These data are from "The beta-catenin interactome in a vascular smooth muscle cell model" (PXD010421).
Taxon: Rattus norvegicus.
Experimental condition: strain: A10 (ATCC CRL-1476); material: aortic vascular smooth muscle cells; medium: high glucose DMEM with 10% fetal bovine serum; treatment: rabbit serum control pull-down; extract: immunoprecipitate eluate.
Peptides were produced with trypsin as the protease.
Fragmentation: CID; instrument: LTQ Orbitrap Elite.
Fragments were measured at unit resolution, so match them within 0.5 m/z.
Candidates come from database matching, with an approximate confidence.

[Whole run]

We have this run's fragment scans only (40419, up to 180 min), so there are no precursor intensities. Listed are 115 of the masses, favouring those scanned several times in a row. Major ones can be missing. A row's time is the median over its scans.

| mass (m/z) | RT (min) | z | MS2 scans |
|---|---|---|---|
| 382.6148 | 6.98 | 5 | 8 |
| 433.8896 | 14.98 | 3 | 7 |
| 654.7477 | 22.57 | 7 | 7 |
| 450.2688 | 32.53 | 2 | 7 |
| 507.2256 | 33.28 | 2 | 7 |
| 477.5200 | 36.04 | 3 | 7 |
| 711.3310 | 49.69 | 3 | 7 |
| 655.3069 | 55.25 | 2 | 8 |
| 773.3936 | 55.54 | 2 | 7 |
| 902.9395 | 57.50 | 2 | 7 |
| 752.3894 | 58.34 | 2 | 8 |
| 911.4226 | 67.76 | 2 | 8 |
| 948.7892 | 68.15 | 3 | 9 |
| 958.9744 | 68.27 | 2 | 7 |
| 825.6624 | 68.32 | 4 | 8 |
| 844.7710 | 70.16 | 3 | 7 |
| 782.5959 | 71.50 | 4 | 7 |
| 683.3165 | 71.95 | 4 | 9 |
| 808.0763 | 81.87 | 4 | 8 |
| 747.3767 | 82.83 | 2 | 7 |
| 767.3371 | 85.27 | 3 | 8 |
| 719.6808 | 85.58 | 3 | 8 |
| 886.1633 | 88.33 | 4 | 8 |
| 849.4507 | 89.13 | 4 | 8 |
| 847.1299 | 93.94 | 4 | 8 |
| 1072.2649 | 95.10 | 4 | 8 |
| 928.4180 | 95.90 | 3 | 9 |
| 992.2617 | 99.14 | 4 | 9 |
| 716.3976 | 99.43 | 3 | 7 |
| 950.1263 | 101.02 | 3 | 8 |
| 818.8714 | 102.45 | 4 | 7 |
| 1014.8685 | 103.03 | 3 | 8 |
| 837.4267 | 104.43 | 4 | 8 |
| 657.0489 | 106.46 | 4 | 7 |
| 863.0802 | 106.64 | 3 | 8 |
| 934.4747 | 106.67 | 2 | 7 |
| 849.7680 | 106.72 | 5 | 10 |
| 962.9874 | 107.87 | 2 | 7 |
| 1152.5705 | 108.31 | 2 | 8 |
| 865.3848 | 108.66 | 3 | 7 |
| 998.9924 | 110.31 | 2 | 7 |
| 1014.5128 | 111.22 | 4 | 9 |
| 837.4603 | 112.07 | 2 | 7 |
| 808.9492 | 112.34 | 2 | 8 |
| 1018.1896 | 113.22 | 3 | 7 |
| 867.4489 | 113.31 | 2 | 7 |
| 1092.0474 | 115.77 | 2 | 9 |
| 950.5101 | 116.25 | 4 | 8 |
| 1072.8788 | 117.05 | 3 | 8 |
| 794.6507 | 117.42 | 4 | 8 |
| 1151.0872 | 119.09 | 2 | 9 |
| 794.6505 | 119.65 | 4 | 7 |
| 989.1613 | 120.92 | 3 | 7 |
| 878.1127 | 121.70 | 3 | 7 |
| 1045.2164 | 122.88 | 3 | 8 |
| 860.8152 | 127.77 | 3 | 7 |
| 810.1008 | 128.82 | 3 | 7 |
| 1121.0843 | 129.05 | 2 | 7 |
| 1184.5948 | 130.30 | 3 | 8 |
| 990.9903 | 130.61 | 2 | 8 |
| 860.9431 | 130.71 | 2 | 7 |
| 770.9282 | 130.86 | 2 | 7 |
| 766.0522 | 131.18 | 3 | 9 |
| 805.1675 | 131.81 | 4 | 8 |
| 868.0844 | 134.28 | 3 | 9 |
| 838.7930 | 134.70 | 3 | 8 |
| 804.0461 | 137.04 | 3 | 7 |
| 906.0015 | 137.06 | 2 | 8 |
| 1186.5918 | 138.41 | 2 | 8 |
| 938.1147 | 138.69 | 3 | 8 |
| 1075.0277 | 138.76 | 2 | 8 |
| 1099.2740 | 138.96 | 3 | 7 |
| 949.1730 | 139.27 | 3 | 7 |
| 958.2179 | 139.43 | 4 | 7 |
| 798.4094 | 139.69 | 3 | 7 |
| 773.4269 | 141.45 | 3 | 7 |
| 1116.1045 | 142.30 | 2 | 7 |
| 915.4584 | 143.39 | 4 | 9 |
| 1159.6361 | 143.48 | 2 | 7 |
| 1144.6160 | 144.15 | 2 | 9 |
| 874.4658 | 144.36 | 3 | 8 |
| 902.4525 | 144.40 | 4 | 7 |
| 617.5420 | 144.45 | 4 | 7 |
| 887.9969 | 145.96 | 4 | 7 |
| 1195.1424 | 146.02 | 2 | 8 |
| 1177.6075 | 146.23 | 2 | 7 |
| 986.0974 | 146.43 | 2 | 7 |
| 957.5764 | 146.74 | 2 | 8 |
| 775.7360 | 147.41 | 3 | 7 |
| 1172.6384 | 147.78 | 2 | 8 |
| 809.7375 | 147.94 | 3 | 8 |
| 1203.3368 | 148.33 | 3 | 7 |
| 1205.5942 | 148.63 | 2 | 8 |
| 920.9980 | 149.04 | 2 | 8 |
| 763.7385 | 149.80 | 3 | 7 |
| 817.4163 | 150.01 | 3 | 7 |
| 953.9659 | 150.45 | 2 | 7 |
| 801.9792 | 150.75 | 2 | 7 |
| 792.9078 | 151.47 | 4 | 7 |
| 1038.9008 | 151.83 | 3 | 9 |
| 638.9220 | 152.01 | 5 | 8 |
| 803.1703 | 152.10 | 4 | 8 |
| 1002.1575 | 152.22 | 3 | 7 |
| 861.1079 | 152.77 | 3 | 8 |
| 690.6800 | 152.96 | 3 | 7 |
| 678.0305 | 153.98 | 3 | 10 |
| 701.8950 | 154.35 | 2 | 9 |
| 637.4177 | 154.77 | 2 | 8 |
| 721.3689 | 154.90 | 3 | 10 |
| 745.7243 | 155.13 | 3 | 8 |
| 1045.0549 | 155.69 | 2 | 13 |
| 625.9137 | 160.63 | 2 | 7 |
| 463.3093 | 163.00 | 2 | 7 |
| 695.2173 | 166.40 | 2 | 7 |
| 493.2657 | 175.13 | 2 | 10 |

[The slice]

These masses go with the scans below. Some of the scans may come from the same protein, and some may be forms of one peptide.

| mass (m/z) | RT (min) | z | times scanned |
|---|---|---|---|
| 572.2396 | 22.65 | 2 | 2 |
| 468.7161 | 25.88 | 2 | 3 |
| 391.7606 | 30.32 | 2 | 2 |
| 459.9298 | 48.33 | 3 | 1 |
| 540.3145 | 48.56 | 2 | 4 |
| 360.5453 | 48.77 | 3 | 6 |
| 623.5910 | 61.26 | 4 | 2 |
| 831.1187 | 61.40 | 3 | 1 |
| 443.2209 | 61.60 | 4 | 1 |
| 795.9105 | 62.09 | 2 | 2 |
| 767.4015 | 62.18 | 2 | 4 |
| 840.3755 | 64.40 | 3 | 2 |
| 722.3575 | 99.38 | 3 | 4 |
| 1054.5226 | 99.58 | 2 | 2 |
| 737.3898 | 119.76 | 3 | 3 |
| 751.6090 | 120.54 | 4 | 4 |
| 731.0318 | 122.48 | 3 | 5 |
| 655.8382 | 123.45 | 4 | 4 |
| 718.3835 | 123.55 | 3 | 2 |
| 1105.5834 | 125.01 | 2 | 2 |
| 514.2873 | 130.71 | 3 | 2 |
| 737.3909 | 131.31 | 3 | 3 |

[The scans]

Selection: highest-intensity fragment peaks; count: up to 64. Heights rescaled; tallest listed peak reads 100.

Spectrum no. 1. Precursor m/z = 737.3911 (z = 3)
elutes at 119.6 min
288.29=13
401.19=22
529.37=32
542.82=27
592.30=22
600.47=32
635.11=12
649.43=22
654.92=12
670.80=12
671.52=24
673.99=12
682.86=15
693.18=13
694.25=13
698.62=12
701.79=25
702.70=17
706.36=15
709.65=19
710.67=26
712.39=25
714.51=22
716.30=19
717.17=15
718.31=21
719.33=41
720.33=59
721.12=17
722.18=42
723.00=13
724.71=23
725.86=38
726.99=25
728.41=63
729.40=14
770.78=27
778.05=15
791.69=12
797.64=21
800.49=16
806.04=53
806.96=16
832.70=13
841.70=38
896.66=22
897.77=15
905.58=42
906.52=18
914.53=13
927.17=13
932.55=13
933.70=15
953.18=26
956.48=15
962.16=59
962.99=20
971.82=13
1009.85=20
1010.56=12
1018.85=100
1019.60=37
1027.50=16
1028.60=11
Peak identities:
288.29 y2
529.37 y4
600.47 y5
671.52 y6
800.49 y7
914.53 y8
542.82 b10 2+
592.30 b11 2+
806.04 b15 2+
841.70 b16 2+
905.58 b17 2+
962.16 b18 2+
1018.85 b19 2+
953.18 b18-H2O 2+
896.66 b17-H2O 2+ or y8-H2O
Rank 1: [Carbamidomethyl]-HILGFDTGDAVLNEAAQILR
Estimated confidence: 65%
Protein: RNA transcription, translation and transport factor protein (Rtraf, Q6QI16), if the peptide is right

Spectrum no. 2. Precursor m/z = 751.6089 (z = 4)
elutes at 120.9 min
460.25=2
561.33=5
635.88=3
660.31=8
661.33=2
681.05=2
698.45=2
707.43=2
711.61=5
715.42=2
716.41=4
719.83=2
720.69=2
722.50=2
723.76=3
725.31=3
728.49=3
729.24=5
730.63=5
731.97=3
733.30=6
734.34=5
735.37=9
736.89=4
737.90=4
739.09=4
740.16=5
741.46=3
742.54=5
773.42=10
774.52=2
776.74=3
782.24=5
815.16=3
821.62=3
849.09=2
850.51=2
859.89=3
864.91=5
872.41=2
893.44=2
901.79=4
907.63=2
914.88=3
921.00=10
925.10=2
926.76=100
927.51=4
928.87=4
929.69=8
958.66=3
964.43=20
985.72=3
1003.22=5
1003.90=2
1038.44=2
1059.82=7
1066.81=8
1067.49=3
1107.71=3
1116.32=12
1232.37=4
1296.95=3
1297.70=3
Peak identities:
460.25 y4
561.33 y5
660.31 y6
773.42 y7
872.41 y8
893.44 y16 2+
985.72 y18 2+
1116.32 b21 2+
1066.81 b20 2+ or y19 2+
661.33 y6 13C
Rank 1: ILGQEGDASYLASEISTWDGVIVTPSEK with a calcium ion in place of two protons (+37.947 Da) (unlocalised)
Estimated confidence: 40%
Protein: Interleukin enhancer-binding factor 2 (Ilf2, A0A0G2K368), if the peptide is right

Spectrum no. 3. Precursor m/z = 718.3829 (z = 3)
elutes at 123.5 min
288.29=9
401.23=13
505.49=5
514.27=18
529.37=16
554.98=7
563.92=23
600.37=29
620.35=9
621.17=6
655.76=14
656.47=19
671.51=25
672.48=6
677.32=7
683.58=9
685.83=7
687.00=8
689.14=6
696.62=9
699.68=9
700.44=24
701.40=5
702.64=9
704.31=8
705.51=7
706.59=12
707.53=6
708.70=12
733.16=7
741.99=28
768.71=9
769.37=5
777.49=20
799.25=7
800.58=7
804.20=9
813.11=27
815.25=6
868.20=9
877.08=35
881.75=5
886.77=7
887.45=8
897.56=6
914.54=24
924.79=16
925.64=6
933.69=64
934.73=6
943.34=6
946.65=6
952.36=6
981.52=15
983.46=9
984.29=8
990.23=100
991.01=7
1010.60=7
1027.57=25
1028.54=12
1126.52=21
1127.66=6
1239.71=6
Peak identities:
288.29 y2
401.23 y3
529.37 y4
600.37 y5
671.51 y6
800.58 y7
914.54 y8
1027.57 y9
685.83 y13 2+
1126.52 b11
1239.71 b12
620.35 b12 2+
677.32 b13 2+
741.99 b14 2+
777.49 b15 2+
813.11 b16 2+
877.08 b17 2+
933.69 b18 2+
990.23 b19 2+
897.56 y8-NH3
1010.60 y9-NH3
514.27 b10 2+ or y9 2+
563.92 y10 2+ or b11 2+
672.48 y6 13C
1028.54 y9 13C
1127.66 b11 13C
Rank 1: HILGFDTGDAVLNEAAQILR
Estimated confidence: 99%
Protein: RNA transcription, translation and transport factor protein (Rtraf, Q6QI16)

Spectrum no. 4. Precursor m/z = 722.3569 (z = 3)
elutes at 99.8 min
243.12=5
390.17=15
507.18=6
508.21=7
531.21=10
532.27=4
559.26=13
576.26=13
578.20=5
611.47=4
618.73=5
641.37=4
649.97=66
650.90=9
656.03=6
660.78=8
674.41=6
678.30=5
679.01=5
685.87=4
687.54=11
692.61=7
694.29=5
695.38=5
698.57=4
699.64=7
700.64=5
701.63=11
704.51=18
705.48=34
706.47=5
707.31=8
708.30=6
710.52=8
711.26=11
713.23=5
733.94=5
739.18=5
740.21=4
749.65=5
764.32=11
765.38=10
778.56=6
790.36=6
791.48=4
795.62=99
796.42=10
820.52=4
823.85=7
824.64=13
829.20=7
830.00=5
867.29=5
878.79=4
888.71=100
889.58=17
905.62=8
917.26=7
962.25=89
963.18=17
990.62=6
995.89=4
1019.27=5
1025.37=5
Peak identities:
559.26 y5
674.41 y6
649.97 y12 2+
795.62 y14 2+
888.71 y15 2+
962.25 y16 2+
243.12 b2
390.17 b3
576.26 b4
739.18 b5
867.29 b6
711.26 a5
Rank 1: [Carbamidomethyl]-ANFWYQPSFHGVDLSALR
Estimated confidence: 85%
Protein: Histone-arginine methyltransferase CARM1 (Carm1, Q4AE70)

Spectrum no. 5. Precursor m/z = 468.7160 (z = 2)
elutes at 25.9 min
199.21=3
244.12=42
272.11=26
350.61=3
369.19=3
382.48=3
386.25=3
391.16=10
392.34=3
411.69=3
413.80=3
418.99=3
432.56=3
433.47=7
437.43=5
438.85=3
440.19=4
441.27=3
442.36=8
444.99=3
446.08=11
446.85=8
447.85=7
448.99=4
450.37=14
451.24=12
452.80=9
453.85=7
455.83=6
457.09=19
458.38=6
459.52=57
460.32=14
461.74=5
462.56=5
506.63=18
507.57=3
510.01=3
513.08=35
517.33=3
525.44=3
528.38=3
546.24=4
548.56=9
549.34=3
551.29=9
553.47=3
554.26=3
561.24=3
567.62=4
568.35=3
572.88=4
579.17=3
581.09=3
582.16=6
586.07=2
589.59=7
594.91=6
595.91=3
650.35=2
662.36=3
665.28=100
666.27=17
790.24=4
Peak identities:
391.16 y3
551.29 y4
665.28 y5
272.11 b2
386.25 b3
546.24 b4
790.24 b6
369.19 b3-NH3
244.12 a2
459.52 p-H2O 2+
392.34 y3 13C
666.27 y5 13C
Rank 1: [Carbamidomethyl]-DVNC[Carbamidomethyl]PFK
Estimated confidence: 30%
Other candidates: D[Carbamidomethyl]VNC[Carbamidomethyl]PFK (15%)
The peaks do not settle the modification site.
Protein: RNA transcription, translation and transport factor protein (Rtraf, Q6QI16), if the peptide is right

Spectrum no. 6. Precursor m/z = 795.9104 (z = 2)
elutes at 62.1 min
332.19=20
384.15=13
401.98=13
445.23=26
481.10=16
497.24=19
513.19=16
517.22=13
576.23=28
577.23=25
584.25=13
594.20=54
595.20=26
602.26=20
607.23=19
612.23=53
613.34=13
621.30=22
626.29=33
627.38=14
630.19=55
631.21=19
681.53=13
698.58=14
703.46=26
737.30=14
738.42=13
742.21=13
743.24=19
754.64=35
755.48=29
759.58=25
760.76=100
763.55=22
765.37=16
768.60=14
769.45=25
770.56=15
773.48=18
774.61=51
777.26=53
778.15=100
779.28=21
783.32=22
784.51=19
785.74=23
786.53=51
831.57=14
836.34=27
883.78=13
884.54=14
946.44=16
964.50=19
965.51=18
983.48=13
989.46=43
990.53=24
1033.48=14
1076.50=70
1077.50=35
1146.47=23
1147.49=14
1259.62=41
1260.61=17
Peak identities:
332.19 y3
445.23 y4
989.46 y9
1076.50 y10
703.46 y13 2+
401.98 b4
602.26 b6
1033.48 b10
1146.47 b11
1259.62 b12
384.15 b4-H2O
497.24 b5-H2O
584.25 b6-H2O
742.21 b8-H2O
786.53 p-H2O 2+
990.53 y9 13C
1077.50 y10 13C
1147.49 b11 13C
1260.61 b12 13C
Rank 1: [Carbamidomethyl]-AGDTLSGTC[Carbamidomethyl]LLIANK
Estimated confidence: 65%
Protein: Histone-arginine methyltransferase CARM1 (Carm1, Q4AE70), if the peptide is right

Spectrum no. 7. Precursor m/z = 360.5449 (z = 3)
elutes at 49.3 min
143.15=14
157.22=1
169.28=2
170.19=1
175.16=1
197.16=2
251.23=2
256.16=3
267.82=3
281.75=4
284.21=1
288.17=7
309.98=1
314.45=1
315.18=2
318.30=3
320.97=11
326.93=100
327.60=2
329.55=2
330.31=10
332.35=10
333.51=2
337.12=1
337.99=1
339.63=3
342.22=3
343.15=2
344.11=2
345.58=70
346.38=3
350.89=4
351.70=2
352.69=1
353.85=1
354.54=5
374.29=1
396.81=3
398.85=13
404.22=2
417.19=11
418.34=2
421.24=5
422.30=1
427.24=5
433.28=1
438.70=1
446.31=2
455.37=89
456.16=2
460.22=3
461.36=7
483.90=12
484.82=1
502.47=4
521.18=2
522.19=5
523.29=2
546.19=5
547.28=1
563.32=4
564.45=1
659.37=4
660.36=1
Peak identities:
288.17 y2
417.19 y3
546.19 y4
659.37 y5
330.31 y5 2+
398.85 y6 2+
455.37 y7 2+
421.24 b3
267.82 b4 2+
332.35 b5 2+
396.81 b6 2+
143.15 a1
256.16 a2
418.34 y3 13C
422.30 b3 13C
547.28 y4 13C
660.36 y5 13C
Rank 1: [Carbamidomethyl]-LLHIEELR
Estimated confidence: 65%
Other candidates: LLH[Carbamidomethyl]IEELR (5%)
The peaks do not settle the modification site.
Protein: RNA transcription, translation and transport factor protein (Rtraf, Q6QI16), if the peptide is right

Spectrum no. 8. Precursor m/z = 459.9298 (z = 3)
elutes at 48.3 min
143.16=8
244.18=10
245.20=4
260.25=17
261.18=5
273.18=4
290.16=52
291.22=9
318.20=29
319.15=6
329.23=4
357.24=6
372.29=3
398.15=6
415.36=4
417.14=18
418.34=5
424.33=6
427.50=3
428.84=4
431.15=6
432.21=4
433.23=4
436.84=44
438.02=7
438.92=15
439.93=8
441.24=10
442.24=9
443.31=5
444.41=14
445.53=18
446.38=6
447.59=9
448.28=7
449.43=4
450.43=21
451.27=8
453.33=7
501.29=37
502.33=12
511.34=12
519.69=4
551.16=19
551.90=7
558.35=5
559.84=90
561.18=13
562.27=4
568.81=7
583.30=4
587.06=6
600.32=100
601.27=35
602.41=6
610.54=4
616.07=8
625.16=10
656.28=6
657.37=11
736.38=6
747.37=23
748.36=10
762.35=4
Peak identities: -
Rank 1: no confident match

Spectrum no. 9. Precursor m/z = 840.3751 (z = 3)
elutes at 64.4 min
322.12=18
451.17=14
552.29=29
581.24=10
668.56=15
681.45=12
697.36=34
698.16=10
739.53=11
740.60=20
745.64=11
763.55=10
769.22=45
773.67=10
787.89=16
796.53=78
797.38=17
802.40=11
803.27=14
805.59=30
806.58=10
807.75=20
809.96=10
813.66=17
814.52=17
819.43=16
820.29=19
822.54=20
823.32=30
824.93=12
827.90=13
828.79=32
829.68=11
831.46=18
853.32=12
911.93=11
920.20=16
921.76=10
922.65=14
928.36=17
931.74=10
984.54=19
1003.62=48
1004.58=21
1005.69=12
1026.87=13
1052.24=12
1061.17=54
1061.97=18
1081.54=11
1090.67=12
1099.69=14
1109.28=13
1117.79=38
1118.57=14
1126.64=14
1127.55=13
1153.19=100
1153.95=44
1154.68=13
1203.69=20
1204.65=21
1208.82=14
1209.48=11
Peak identities:
322.12 y2
451.17 y3
552.29 y4
681.45 y5
697.36 y11 2+
921.76 y15 2+
1003.62 y16 2+
1061.17 y17 2+
1117.79 y18 2+
1153.19 y19 2+
769.22 y19 3+
1203.69 y20 2+
928.36 b8
1126.64 b10
920.20 b16 2+
984.54 b17 2+
1099.69 b19 2+
796.53 y13 2+ or y6
853.32 y14 2+ or b15-H2O 2+
1127.55 b10 13C
Rank 1: LTALDYHNPTGFNC[Trioxidation]KDETEFR
Estimated confidence: 80%
Protein: a variant or close relative of RNA transcription, translation and transport factor protein (Rtraf, Q6QI16), if the peptide is right

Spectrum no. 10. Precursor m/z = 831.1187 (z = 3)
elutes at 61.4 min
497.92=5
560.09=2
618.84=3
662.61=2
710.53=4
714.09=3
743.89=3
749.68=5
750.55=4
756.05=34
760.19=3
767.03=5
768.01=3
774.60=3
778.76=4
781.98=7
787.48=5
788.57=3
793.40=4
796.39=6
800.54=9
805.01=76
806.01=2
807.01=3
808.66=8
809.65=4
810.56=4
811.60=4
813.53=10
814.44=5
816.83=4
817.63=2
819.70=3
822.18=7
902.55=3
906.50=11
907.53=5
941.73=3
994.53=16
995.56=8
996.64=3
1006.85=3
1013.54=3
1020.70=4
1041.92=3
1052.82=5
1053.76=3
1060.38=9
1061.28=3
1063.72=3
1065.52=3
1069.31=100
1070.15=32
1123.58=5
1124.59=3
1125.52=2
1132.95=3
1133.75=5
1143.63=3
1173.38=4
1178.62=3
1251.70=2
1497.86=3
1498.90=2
Peak identities:
810.56 y7
994.53 y9
1123.58 y10
941.73 y18 2+
1020.70 y20 2+
1069.31 y21 2+
756.05 y22 3+
1497.86 b15
1060.38 y21-H2O 2+ or y21-NH3 2+
995.56 y9 13C
1124.59 y10 13C
1498.90 b15 13C
Rank 1: ILKPGTTESGALSLEPSHIGDLQK
Estimated confidence: 99%
Protein: Nuclear FMR1 interacting protein 2 (Nufip2, A0ABK0LC18)

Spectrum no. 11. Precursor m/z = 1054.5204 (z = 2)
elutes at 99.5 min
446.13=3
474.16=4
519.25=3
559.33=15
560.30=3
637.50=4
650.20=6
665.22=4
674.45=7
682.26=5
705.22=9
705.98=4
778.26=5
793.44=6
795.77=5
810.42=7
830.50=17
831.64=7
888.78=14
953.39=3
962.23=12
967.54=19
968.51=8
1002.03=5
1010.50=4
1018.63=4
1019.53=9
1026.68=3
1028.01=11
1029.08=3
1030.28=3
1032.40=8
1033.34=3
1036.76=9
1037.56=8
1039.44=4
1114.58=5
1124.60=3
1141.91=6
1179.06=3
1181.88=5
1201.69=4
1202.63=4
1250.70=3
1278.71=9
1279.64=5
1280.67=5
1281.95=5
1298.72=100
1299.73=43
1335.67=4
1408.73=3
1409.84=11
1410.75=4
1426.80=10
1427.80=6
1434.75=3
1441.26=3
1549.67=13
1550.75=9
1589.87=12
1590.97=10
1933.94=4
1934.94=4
Compared with scan 4, the neutral mass is about 57.02 Da lighter. Recurring here: scan 4's y5, y6, y15 2+ and y16 2+. Moved by the same mass: that scan's b4 to 519.25, b5 to 682.26, b6 to 810.42.
Peak identities:
559.33 y5
674.45 y6
830.50 y8
967.54 y9
1114.58 y10
1201.69 y11
1298.72 y12
1426.80 y13
1589.87 y14
888.78 y15 2+
962.23 y16 2+
519.25 b4
682.26 b5
810.42 b6
1278.71 b10
1335.67 b11
1434.75 b12
1549.67 b13
1933.94 b17
1280.67 y12-H2O
1408.73 y13-H2O
1409.84 y13-NH3
665.22 b5-NH3
793.44 b6-NH3
1124.60 b9-NH3
1250.70 a10
560.30 y5 13C
831.64 y8 13C
968.51 y9 13C
1279.64 b10 13C
1299.73 y12 13C
1410.75 y13-NH3 13C
1427.80 y13 13C
1550.75 b13 13C
1590.97 y14 13C
1934.94 b17 13C
Rank 1: ANFWYQPSFHGVDLSALR
Estimated confidence: 99%
Protein: Histone-arginine methyltransferase CARM1 (Carm1, Q4AE70)

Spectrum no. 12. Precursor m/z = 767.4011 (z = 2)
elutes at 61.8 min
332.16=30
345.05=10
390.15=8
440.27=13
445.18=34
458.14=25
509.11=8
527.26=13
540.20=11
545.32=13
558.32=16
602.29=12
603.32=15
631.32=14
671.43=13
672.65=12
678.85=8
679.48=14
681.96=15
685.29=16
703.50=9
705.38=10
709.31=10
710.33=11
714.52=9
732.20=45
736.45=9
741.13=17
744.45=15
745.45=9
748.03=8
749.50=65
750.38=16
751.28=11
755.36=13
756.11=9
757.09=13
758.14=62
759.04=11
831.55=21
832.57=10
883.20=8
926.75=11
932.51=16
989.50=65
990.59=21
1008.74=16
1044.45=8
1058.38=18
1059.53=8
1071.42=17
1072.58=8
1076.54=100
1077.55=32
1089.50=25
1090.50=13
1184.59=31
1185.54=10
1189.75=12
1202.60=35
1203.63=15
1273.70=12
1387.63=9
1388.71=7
Peak identities:
332.16 y3
445.18 y4
558.32 y5
671.43 y6
831.55 y7
932.51 y8
989.50 y9
1076.54 y10
1189.75 y11
703.50 y13 2+
732.20 y14 2+
345.05 b4
458.14 b5
545.32 b6
602.29 b7
1089.50 b11
1202.60 b12
1273.70 b13
1387.63 b14
440.27 b5-H2O
527.26 b6-H2O
685.29 b8-H2O
1071.42 b11-H2O
1184.59 b12-H2O
758.14 p-H2O 2+
832.57 y7 13C
990.59 y9 13C
1072.58 b11-H2O 13C
1077.55 y10 13C
1090.50 b11 13C
1185.54 b12-H2O 13C
1203.63 b12 13C
Rank 1: AGDTLSGTC[Carbamidomethyl]LLIANK
Estimated confidence: 99%
Protein: Histone-arginine methyltransferase CARM1 (Carm1, Q4AE70)

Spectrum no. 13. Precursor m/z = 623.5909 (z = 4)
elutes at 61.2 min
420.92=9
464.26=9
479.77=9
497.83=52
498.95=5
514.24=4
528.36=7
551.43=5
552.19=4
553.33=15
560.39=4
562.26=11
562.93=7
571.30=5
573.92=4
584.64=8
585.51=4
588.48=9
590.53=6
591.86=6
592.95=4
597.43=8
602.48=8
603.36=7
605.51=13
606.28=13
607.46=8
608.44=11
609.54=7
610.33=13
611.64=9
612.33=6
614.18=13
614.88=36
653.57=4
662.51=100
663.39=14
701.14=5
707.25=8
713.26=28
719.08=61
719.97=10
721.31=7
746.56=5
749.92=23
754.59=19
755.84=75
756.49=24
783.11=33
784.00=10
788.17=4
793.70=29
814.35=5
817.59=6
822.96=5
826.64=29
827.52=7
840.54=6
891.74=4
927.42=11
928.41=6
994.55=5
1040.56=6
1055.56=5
Peak identities:
560.39 y5
994.55 y9
497.83 y9 2+
562.26 y10 2+
662.51 y12 2+
719.08 y13 2+
479.77 y13 3+
754.59 y14 2+
783.11 y15 2+
826.64 y16 2+
713.26 y21 3+
755.84 y22 3+
793.70 y23 3+
610.33 b6
840.54 b8
420.92 b8 2+
927.42 b9
464.26 b9 2+
1055.56 b11
928.41 b9 13C
Rank 1: ILKPGTTESGALSLEPSHIGDLQK
Estimated confidence: 99%
Protein: Nuclear FMR1 interacting protein 2 (Nufip2, A0ABK0LC18)

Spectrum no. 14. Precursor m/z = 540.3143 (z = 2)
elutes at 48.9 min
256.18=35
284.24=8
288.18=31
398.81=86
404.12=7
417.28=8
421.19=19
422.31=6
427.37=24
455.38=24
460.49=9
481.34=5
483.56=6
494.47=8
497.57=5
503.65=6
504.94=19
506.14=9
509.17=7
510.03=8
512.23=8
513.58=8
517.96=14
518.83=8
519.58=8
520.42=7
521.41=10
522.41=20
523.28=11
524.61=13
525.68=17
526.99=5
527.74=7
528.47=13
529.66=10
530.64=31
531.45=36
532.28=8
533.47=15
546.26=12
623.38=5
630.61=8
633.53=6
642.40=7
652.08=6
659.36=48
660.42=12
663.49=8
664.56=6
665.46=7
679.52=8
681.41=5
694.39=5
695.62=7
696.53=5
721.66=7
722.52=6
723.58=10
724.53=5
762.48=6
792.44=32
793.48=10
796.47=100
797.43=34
Peak identities:
288.18 y2
417.28 y3
546.26 y4
659.36 y5
796.47 y6
398.81 y6 2+
455.38 y7 2+
284.24 b2
421.19 b3
663.49 b5
792.44 b6
642.40 y5-NH3
256.18 a2
531.45 p-H2O 2+
422.31 b3 13C
660.42 y5 13C
793.48 b6 13C
797.43 y6 13C
Rank 1: [Carbamidomethyl]-LLHIEELR
Estimated confidence: 70%
Protein: RNA transcription, translation and transport factor protein (Rtraf, Q6QI16), if the peptide is right

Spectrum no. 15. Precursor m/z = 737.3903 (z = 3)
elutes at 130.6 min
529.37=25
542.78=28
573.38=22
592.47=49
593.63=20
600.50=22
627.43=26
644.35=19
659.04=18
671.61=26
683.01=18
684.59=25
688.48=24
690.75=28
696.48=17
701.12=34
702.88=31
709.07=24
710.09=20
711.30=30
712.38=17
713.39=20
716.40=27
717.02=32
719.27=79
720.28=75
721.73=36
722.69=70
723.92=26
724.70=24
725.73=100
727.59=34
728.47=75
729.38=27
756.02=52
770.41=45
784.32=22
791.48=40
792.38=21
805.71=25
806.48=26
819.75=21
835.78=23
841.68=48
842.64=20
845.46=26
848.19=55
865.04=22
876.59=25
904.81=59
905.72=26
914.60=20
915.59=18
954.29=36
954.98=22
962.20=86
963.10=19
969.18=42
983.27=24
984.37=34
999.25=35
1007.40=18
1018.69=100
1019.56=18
Compared with scan 3, the neutral mass is about 57.02 Da heavier. The peaks in common include scan 3's y4, y5, y6 and y8. Shifted by that mass, divided by the ion's charge: that scan's b14 2+ to 770.41, b16 2+ to 841.68, b18 2+ to 962.20, b19 2+ to 1018.69.
Peak identities:
529.37 y4
600.50 y5
671.61 y6
914.60 y8
542.78 b10 2+
592.47 b11 2+
770.41 b14 2+
841.68 b16 2+
962.20 b18 2+
1018.69 b19 2+
Rank 1: [Carbamidomethyl]-HILGFDTGDAVLNEAAQILR
Estimated confidence: 60%
Protein: RNA transcription, translation and transport factor protein (Rtraf, Q6QI16), if the peptide is right

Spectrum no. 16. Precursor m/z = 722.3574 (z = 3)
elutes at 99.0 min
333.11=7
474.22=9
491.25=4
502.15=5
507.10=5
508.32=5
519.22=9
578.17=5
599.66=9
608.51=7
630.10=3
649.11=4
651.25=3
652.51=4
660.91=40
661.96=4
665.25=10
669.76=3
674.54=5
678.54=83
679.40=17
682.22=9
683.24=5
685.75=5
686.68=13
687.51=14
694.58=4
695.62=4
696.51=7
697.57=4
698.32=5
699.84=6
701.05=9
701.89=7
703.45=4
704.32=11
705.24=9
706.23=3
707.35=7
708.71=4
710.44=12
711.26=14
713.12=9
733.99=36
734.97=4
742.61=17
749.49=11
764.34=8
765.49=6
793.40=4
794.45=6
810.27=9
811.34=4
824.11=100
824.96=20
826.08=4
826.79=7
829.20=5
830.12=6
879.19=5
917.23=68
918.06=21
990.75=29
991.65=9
Compared with scan 11, the neutral mass is about 57.02 Da heavier. The peaks in common include scan 11's b4, b5 and b6. Moved by the same mass, divided by the ion's charge: that scan's y15 2+ to 917.23, y16 2+ to 990.75.
Peak identities:
678.54 y12 2+
742.61 y13 2+
824.11 y14 2+
917.23 y15 2+
990.75 y16 2+
660.91 y16 3+
333.11 b3
519.22 b4
682.22 b5
810.27 b6
665.25 b5-NH3
683.24 b5 13C
811.34 b6 13C
Rank 1: ANFWYQPSFH[Carbamidomethyl]GVDLSALR
Estimated confidence: 65%
Protein: Histone-arginine methyltransferase CARM1 (Carm1, Q4AE70), if the peptide is right

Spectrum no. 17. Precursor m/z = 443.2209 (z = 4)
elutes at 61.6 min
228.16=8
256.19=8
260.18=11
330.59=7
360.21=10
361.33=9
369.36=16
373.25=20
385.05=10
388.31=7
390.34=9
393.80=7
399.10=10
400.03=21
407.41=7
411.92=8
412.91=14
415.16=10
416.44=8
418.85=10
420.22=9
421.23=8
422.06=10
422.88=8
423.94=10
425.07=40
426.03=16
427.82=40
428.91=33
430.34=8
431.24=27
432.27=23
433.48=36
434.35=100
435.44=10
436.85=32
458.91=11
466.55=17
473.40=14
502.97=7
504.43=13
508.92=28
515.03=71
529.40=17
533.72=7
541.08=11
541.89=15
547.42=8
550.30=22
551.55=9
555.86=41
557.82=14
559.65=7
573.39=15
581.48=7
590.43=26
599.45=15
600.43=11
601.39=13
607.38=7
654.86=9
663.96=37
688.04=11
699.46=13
Peak identities: -
Rank 1: no reliable match

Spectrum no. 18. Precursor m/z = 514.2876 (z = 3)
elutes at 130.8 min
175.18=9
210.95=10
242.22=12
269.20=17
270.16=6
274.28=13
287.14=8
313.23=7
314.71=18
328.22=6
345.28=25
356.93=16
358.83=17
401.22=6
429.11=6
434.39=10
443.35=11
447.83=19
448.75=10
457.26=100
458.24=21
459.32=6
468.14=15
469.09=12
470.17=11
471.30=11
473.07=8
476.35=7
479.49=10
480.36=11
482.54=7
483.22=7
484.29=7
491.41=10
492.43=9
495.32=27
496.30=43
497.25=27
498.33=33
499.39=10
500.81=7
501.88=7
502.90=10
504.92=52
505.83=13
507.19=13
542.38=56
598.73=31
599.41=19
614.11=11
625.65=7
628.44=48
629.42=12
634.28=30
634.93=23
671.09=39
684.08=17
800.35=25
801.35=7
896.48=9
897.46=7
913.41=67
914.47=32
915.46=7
Peak identities:
175.18 y1
274.28 y2
345.28 y3
628.44 y6
314.71 y6 2+
614.11 y11 2+
800.35 b6
913.41 b7
457.26 b7 2+
542.38 b9 2+
598.73 b10 2+
634.28 b11 2+
684.08 b12 2+
328.22 y3-NH3
498.33 y5-NH3
504.92 b8-H2O 2+
287.14 a2
499.39 y5-NH3 13C
629.42 y6 13C
801.35 b6 13C
914.47 b7 13C
Rank 1: [Carbamidomethyl]-QEAIDWLLGLAVR
Estimated confidence: 65%
Other candidates: QEAID[Carbamidomethyl]WLLGLAVR (5%)
The peaks do not settle the modification site.
Protein: RNA transcription, translation and transport factor protein (Rtraf, Q6QI16), if the peptide is right

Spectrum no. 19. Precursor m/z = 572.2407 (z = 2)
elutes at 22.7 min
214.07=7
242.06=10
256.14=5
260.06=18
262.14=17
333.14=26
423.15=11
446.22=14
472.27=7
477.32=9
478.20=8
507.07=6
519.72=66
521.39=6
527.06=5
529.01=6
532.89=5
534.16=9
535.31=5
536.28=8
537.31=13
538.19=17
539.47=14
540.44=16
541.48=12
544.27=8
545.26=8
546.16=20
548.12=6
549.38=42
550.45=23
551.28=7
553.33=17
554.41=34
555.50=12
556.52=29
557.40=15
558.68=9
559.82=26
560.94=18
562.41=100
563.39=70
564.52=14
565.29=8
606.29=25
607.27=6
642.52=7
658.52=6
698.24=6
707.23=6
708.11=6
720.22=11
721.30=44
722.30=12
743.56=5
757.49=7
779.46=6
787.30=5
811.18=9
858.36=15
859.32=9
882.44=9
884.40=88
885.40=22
Peak identities:
262.14 y2
333.14 y3
446.22 y4
606.29 y5
721.30 y6
884.40 y7
260.06 b2
423.15 b3
538.19 b4
698.24 b5
811.18 b6
882.44 b7
242.06 b2-H2O
607.27 y5 13C
722.30 y6 13C
885.40 y7 13C
Rank 1: [Carbamidomethyl]-SDYDC[Carbamidomethyl]IASR
Estimated confidence: 50%
Other candidates: SD[Carbamidomethyl]YDC[Carbamidomethyl]IASR (20%)
The peaks do not settle the modification site.
Protein: RNA helicase (Ddx3y, A0A8I6A0F3), if the peptide is right

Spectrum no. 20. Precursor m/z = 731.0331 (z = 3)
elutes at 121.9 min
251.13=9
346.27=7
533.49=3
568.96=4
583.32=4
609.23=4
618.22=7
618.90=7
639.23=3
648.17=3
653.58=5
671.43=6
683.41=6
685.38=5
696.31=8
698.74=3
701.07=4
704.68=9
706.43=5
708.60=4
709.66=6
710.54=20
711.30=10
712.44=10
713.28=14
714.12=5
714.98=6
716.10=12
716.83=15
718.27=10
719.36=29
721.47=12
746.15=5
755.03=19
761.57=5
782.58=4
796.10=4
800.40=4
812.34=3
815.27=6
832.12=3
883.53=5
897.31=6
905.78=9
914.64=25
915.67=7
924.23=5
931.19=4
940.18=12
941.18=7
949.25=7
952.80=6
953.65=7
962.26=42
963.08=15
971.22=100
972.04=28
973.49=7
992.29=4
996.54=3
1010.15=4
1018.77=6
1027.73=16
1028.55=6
Peak identities: -
Rank 1: no confident match

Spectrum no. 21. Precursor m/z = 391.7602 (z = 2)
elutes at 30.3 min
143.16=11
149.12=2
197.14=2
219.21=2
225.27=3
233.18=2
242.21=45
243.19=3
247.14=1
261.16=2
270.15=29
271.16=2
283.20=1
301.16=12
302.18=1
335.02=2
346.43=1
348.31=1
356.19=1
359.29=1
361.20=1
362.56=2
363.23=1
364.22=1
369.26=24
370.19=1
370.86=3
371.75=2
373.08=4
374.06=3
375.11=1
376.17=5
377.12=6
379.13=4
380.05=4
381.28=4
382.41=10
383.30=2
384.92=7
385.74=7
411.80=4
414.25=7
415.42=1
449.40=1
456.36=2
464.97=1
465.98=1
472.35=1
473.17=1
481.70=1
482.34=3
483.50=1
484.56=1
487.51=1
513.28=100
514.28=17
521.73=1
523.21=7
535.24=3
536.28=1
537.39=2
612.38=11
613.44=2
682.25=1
Peak identities:
301.16 y3
414.25 y4
513.28 y5
612.38 y6
270.15 b2
369.26 b3
482.34 b4
143.16 a1
242.21 a2
370.19 b3 13C
415.42 y4 13C
483.50 b4 13C
514.28 y5 13C
613.44 y6 13C
Rank 1: [Carbamidomethyl]-IVVIPGK
Estimated confidence: 60%
Protein: Histone-arginine methyltransferase CARM1 (Carm1, Q4AE70), if the peptide is right

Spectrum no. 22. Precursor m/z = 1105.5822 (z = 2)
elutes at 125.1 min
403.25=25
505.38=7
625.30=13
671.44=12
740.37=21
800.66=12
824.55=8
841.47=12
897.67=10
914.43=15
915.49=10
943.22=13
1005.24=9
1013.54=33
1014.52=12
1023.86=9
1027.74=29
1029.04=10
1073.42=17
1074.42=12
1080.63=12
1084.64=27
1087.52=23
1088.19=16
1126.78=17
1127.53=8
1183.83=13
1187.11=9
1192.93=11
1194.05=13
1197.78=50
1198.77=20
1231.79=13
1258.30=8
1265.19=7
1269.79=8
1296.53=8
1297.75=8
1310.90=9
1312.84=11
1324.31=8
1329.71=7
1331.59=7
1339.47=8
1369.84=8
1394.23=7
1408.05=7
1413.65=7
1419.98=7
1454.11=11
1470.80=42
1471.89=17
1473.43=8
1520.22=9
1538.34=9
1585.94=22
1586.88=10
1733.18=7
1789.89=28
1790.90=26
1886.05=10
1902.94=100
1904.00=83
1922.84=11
Relative to scan 3, the neutral mass is about 57.02 Da heavier. Shared peaks include that scan's y6, y7, y8 and y9. Moved by the same mass: that scan's b11 to 1183.83, b12 to 1296.53.
Peak identities:
671.44 y6
800.66 y7
914.43 y8
1027.74 y9
1126.78 y10
1197.78 y11
1312.84 y12
1369.84 y13
1470.80 y14
1585.94 y15
1733.18 y16
1789.89 y17
1902.94 y18
625.30 b5
740.37 b6
841.47 b7
1013.54 b9
1084.64 b10
1183.83 b11
1296.53 b12
1922.84 b18
1886.05 y18-NH3
943.22 y18-H2O 2+
403.25 b3-H2O
824.55 b7-NH3
915.49 y8 13C
1014.52 b9 13C
1198.77 y11 13C
1471.89 y14 13C
1586.88 y15 13C
1790.90 y17 13C
1904.00 y18 13C
Rank 1: [Carbamidomethyl]-HILGFDTGDAVLNEAAQILR
Estimated confidence: 55%
Other candidates: H[Carbamidomethyl]ILGFDTGDAVLNEAAQILR (20%)
The peaks do not settle the modification site.
Protein: RNA transcription, translation and transport factor protein (Rtraf, Q6QI16), if the peptide is right

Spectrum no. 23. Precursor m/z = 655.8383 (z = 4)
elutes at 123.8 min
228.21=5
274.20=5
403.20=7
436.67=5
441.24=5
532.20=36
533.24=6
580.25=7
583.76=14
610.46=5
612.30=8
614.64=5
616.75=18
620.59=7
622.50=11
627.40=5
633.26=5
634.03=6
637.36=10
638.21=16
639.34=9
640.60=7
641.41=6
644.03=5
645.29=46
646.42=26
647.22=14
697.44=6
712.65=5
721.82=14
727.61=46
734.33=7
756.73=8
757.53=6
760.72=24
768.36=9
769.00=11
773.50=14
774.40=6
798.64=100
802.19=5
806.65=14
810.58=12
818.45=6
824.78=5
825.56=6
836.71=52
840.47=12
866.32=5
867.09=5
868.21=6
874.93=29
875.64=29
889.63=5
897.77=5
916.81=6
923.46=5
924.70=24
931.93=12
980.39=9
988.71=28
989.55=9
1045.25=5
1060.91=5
Peak identities:
274.20 y2
403.20 y3
532.20 y4
645.29 y5
773.50 y6
721.82 y12 2+
756.73 y13 2+
806.65 y14 2+
228.21 b2
441.24 b4
874.93 b16 2+
924.70 b17 2+
988.71 b18 2+
533.24 y4 13C
774.40 y6 13C
Rank 1: INNVIDNLIVAPGTFEVQIEEVR, carrying a calcium ion in place of two protons (+37.947 Da) at an undetermined site
Estimated confidence: 90%
Protein: Interleukin enhancer-binding factor 2 (Ilf2, A0A0G2K368)

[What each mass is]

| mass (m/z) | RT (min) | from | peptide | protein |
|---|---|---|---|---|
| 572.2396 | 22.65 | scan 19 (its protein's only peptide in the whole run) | [Carbamidomethyl]-SDYDC[Carbamidomethyl]IASR (uncertain) | Ddx3y, if the peptide is right (rests on one peptide) |
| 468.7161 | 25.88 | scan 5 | [Carbamidomethyl]-DVNC[Carbamidomethyl]PFK (only a guess) | Rtraf, if the peptide is right |
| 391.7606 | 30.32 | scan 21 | [Carbamidomethyl]-IVVIPGK (uncertain) | Carm1, if the peptide is right |
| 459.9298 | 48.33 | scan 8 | unknown | - |
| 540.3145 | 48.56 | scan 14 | [Carbamidomethyl]-LLHIEELR (uncertain) | Rtraf, if the peptide is right |
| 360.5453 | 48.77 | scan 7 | [Carbamidomethyl]-LLHIEELR (uncertain) | Rtraf, if the peptide is right |
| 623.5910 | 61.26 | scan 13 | ILKPGTTESGALSLEPSHIGDLQK | Nufip2 |
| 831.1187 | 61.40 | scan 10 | ILKPGTTESGALSLEPSHIGDLQK | Nufip2 |
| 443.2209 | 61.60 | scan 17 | unknown | - |
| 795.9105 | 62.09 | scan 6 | [Carbamidomethyl]-AGDTLSGTC[Carbamidomethyl]LLIANK (uncertain) | Carm1, if the peptide is right |
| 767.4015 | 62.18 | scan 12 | AGDTLSGTC[Carbamidomethyl]LLIANK | Carm1 |
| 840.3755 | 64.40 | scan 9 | LTALDYHNPTGFNC[Trioxidation]KDETEFR (uncertain) | a variant or close relative of Rtraf, if the peptide is right |
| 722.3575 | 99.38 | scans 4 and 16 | [Carbamidomethyl]-ANFWYQPSFHGVDLSALR | Carm1 |
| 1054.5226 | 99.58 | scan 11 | ANFWYQPSFHGVDLSALR | Carm1 |
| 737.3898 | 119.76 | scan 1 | [Carbamidomethyl]-HILGFDTGDAVLNEAAQILR (uncertain) | Rtraf, if the peptide is right |
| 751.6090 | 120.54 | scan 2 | ILGQEGDASYLASEISTWDGVIVTPSEK, carrying a calcium ion in place of two protons (+37.947 Da) at an undetermined site (only a guess) | Ilf2, if the peptide is right |
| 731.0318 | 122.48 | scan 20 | unknown | - |
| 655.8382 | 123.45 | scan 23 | INNVIDNLIVAPGTFEVQIEEVR with a calcium ion in place of two protons (+37.947 Da) (unlocalised) | Ilf2 |
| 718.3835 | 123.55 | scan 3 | HILGFDTGDAVLNEAAQILR | Rtraf |
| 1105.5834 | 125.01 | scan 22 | [Carbamidomethyl]-HILGFDTGDAVLNEAAQILR (uncertain) | Rtraf, if the peptide is right |
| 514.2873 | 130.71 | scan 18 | [Carbamidomethyl]-QEAIDWLLGLAVR (uncertain) | Rtraf, if the peptide is right |
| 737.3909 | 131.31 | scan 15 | [Carbamidomethyl]-HILGFDTGDAVLNEAAQILR (uncertain) | Rtraf, if the peptide is right |

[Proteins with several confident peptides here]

- Scans 4, 11 and 12: 2 peptides of Histone-arginine methyltransferase CARM1 (Carm1, Q4AE70). These scans cover residues 311-328 and 431-445 of its 651 residues. Scans 6, 16 and 21 may belong here too.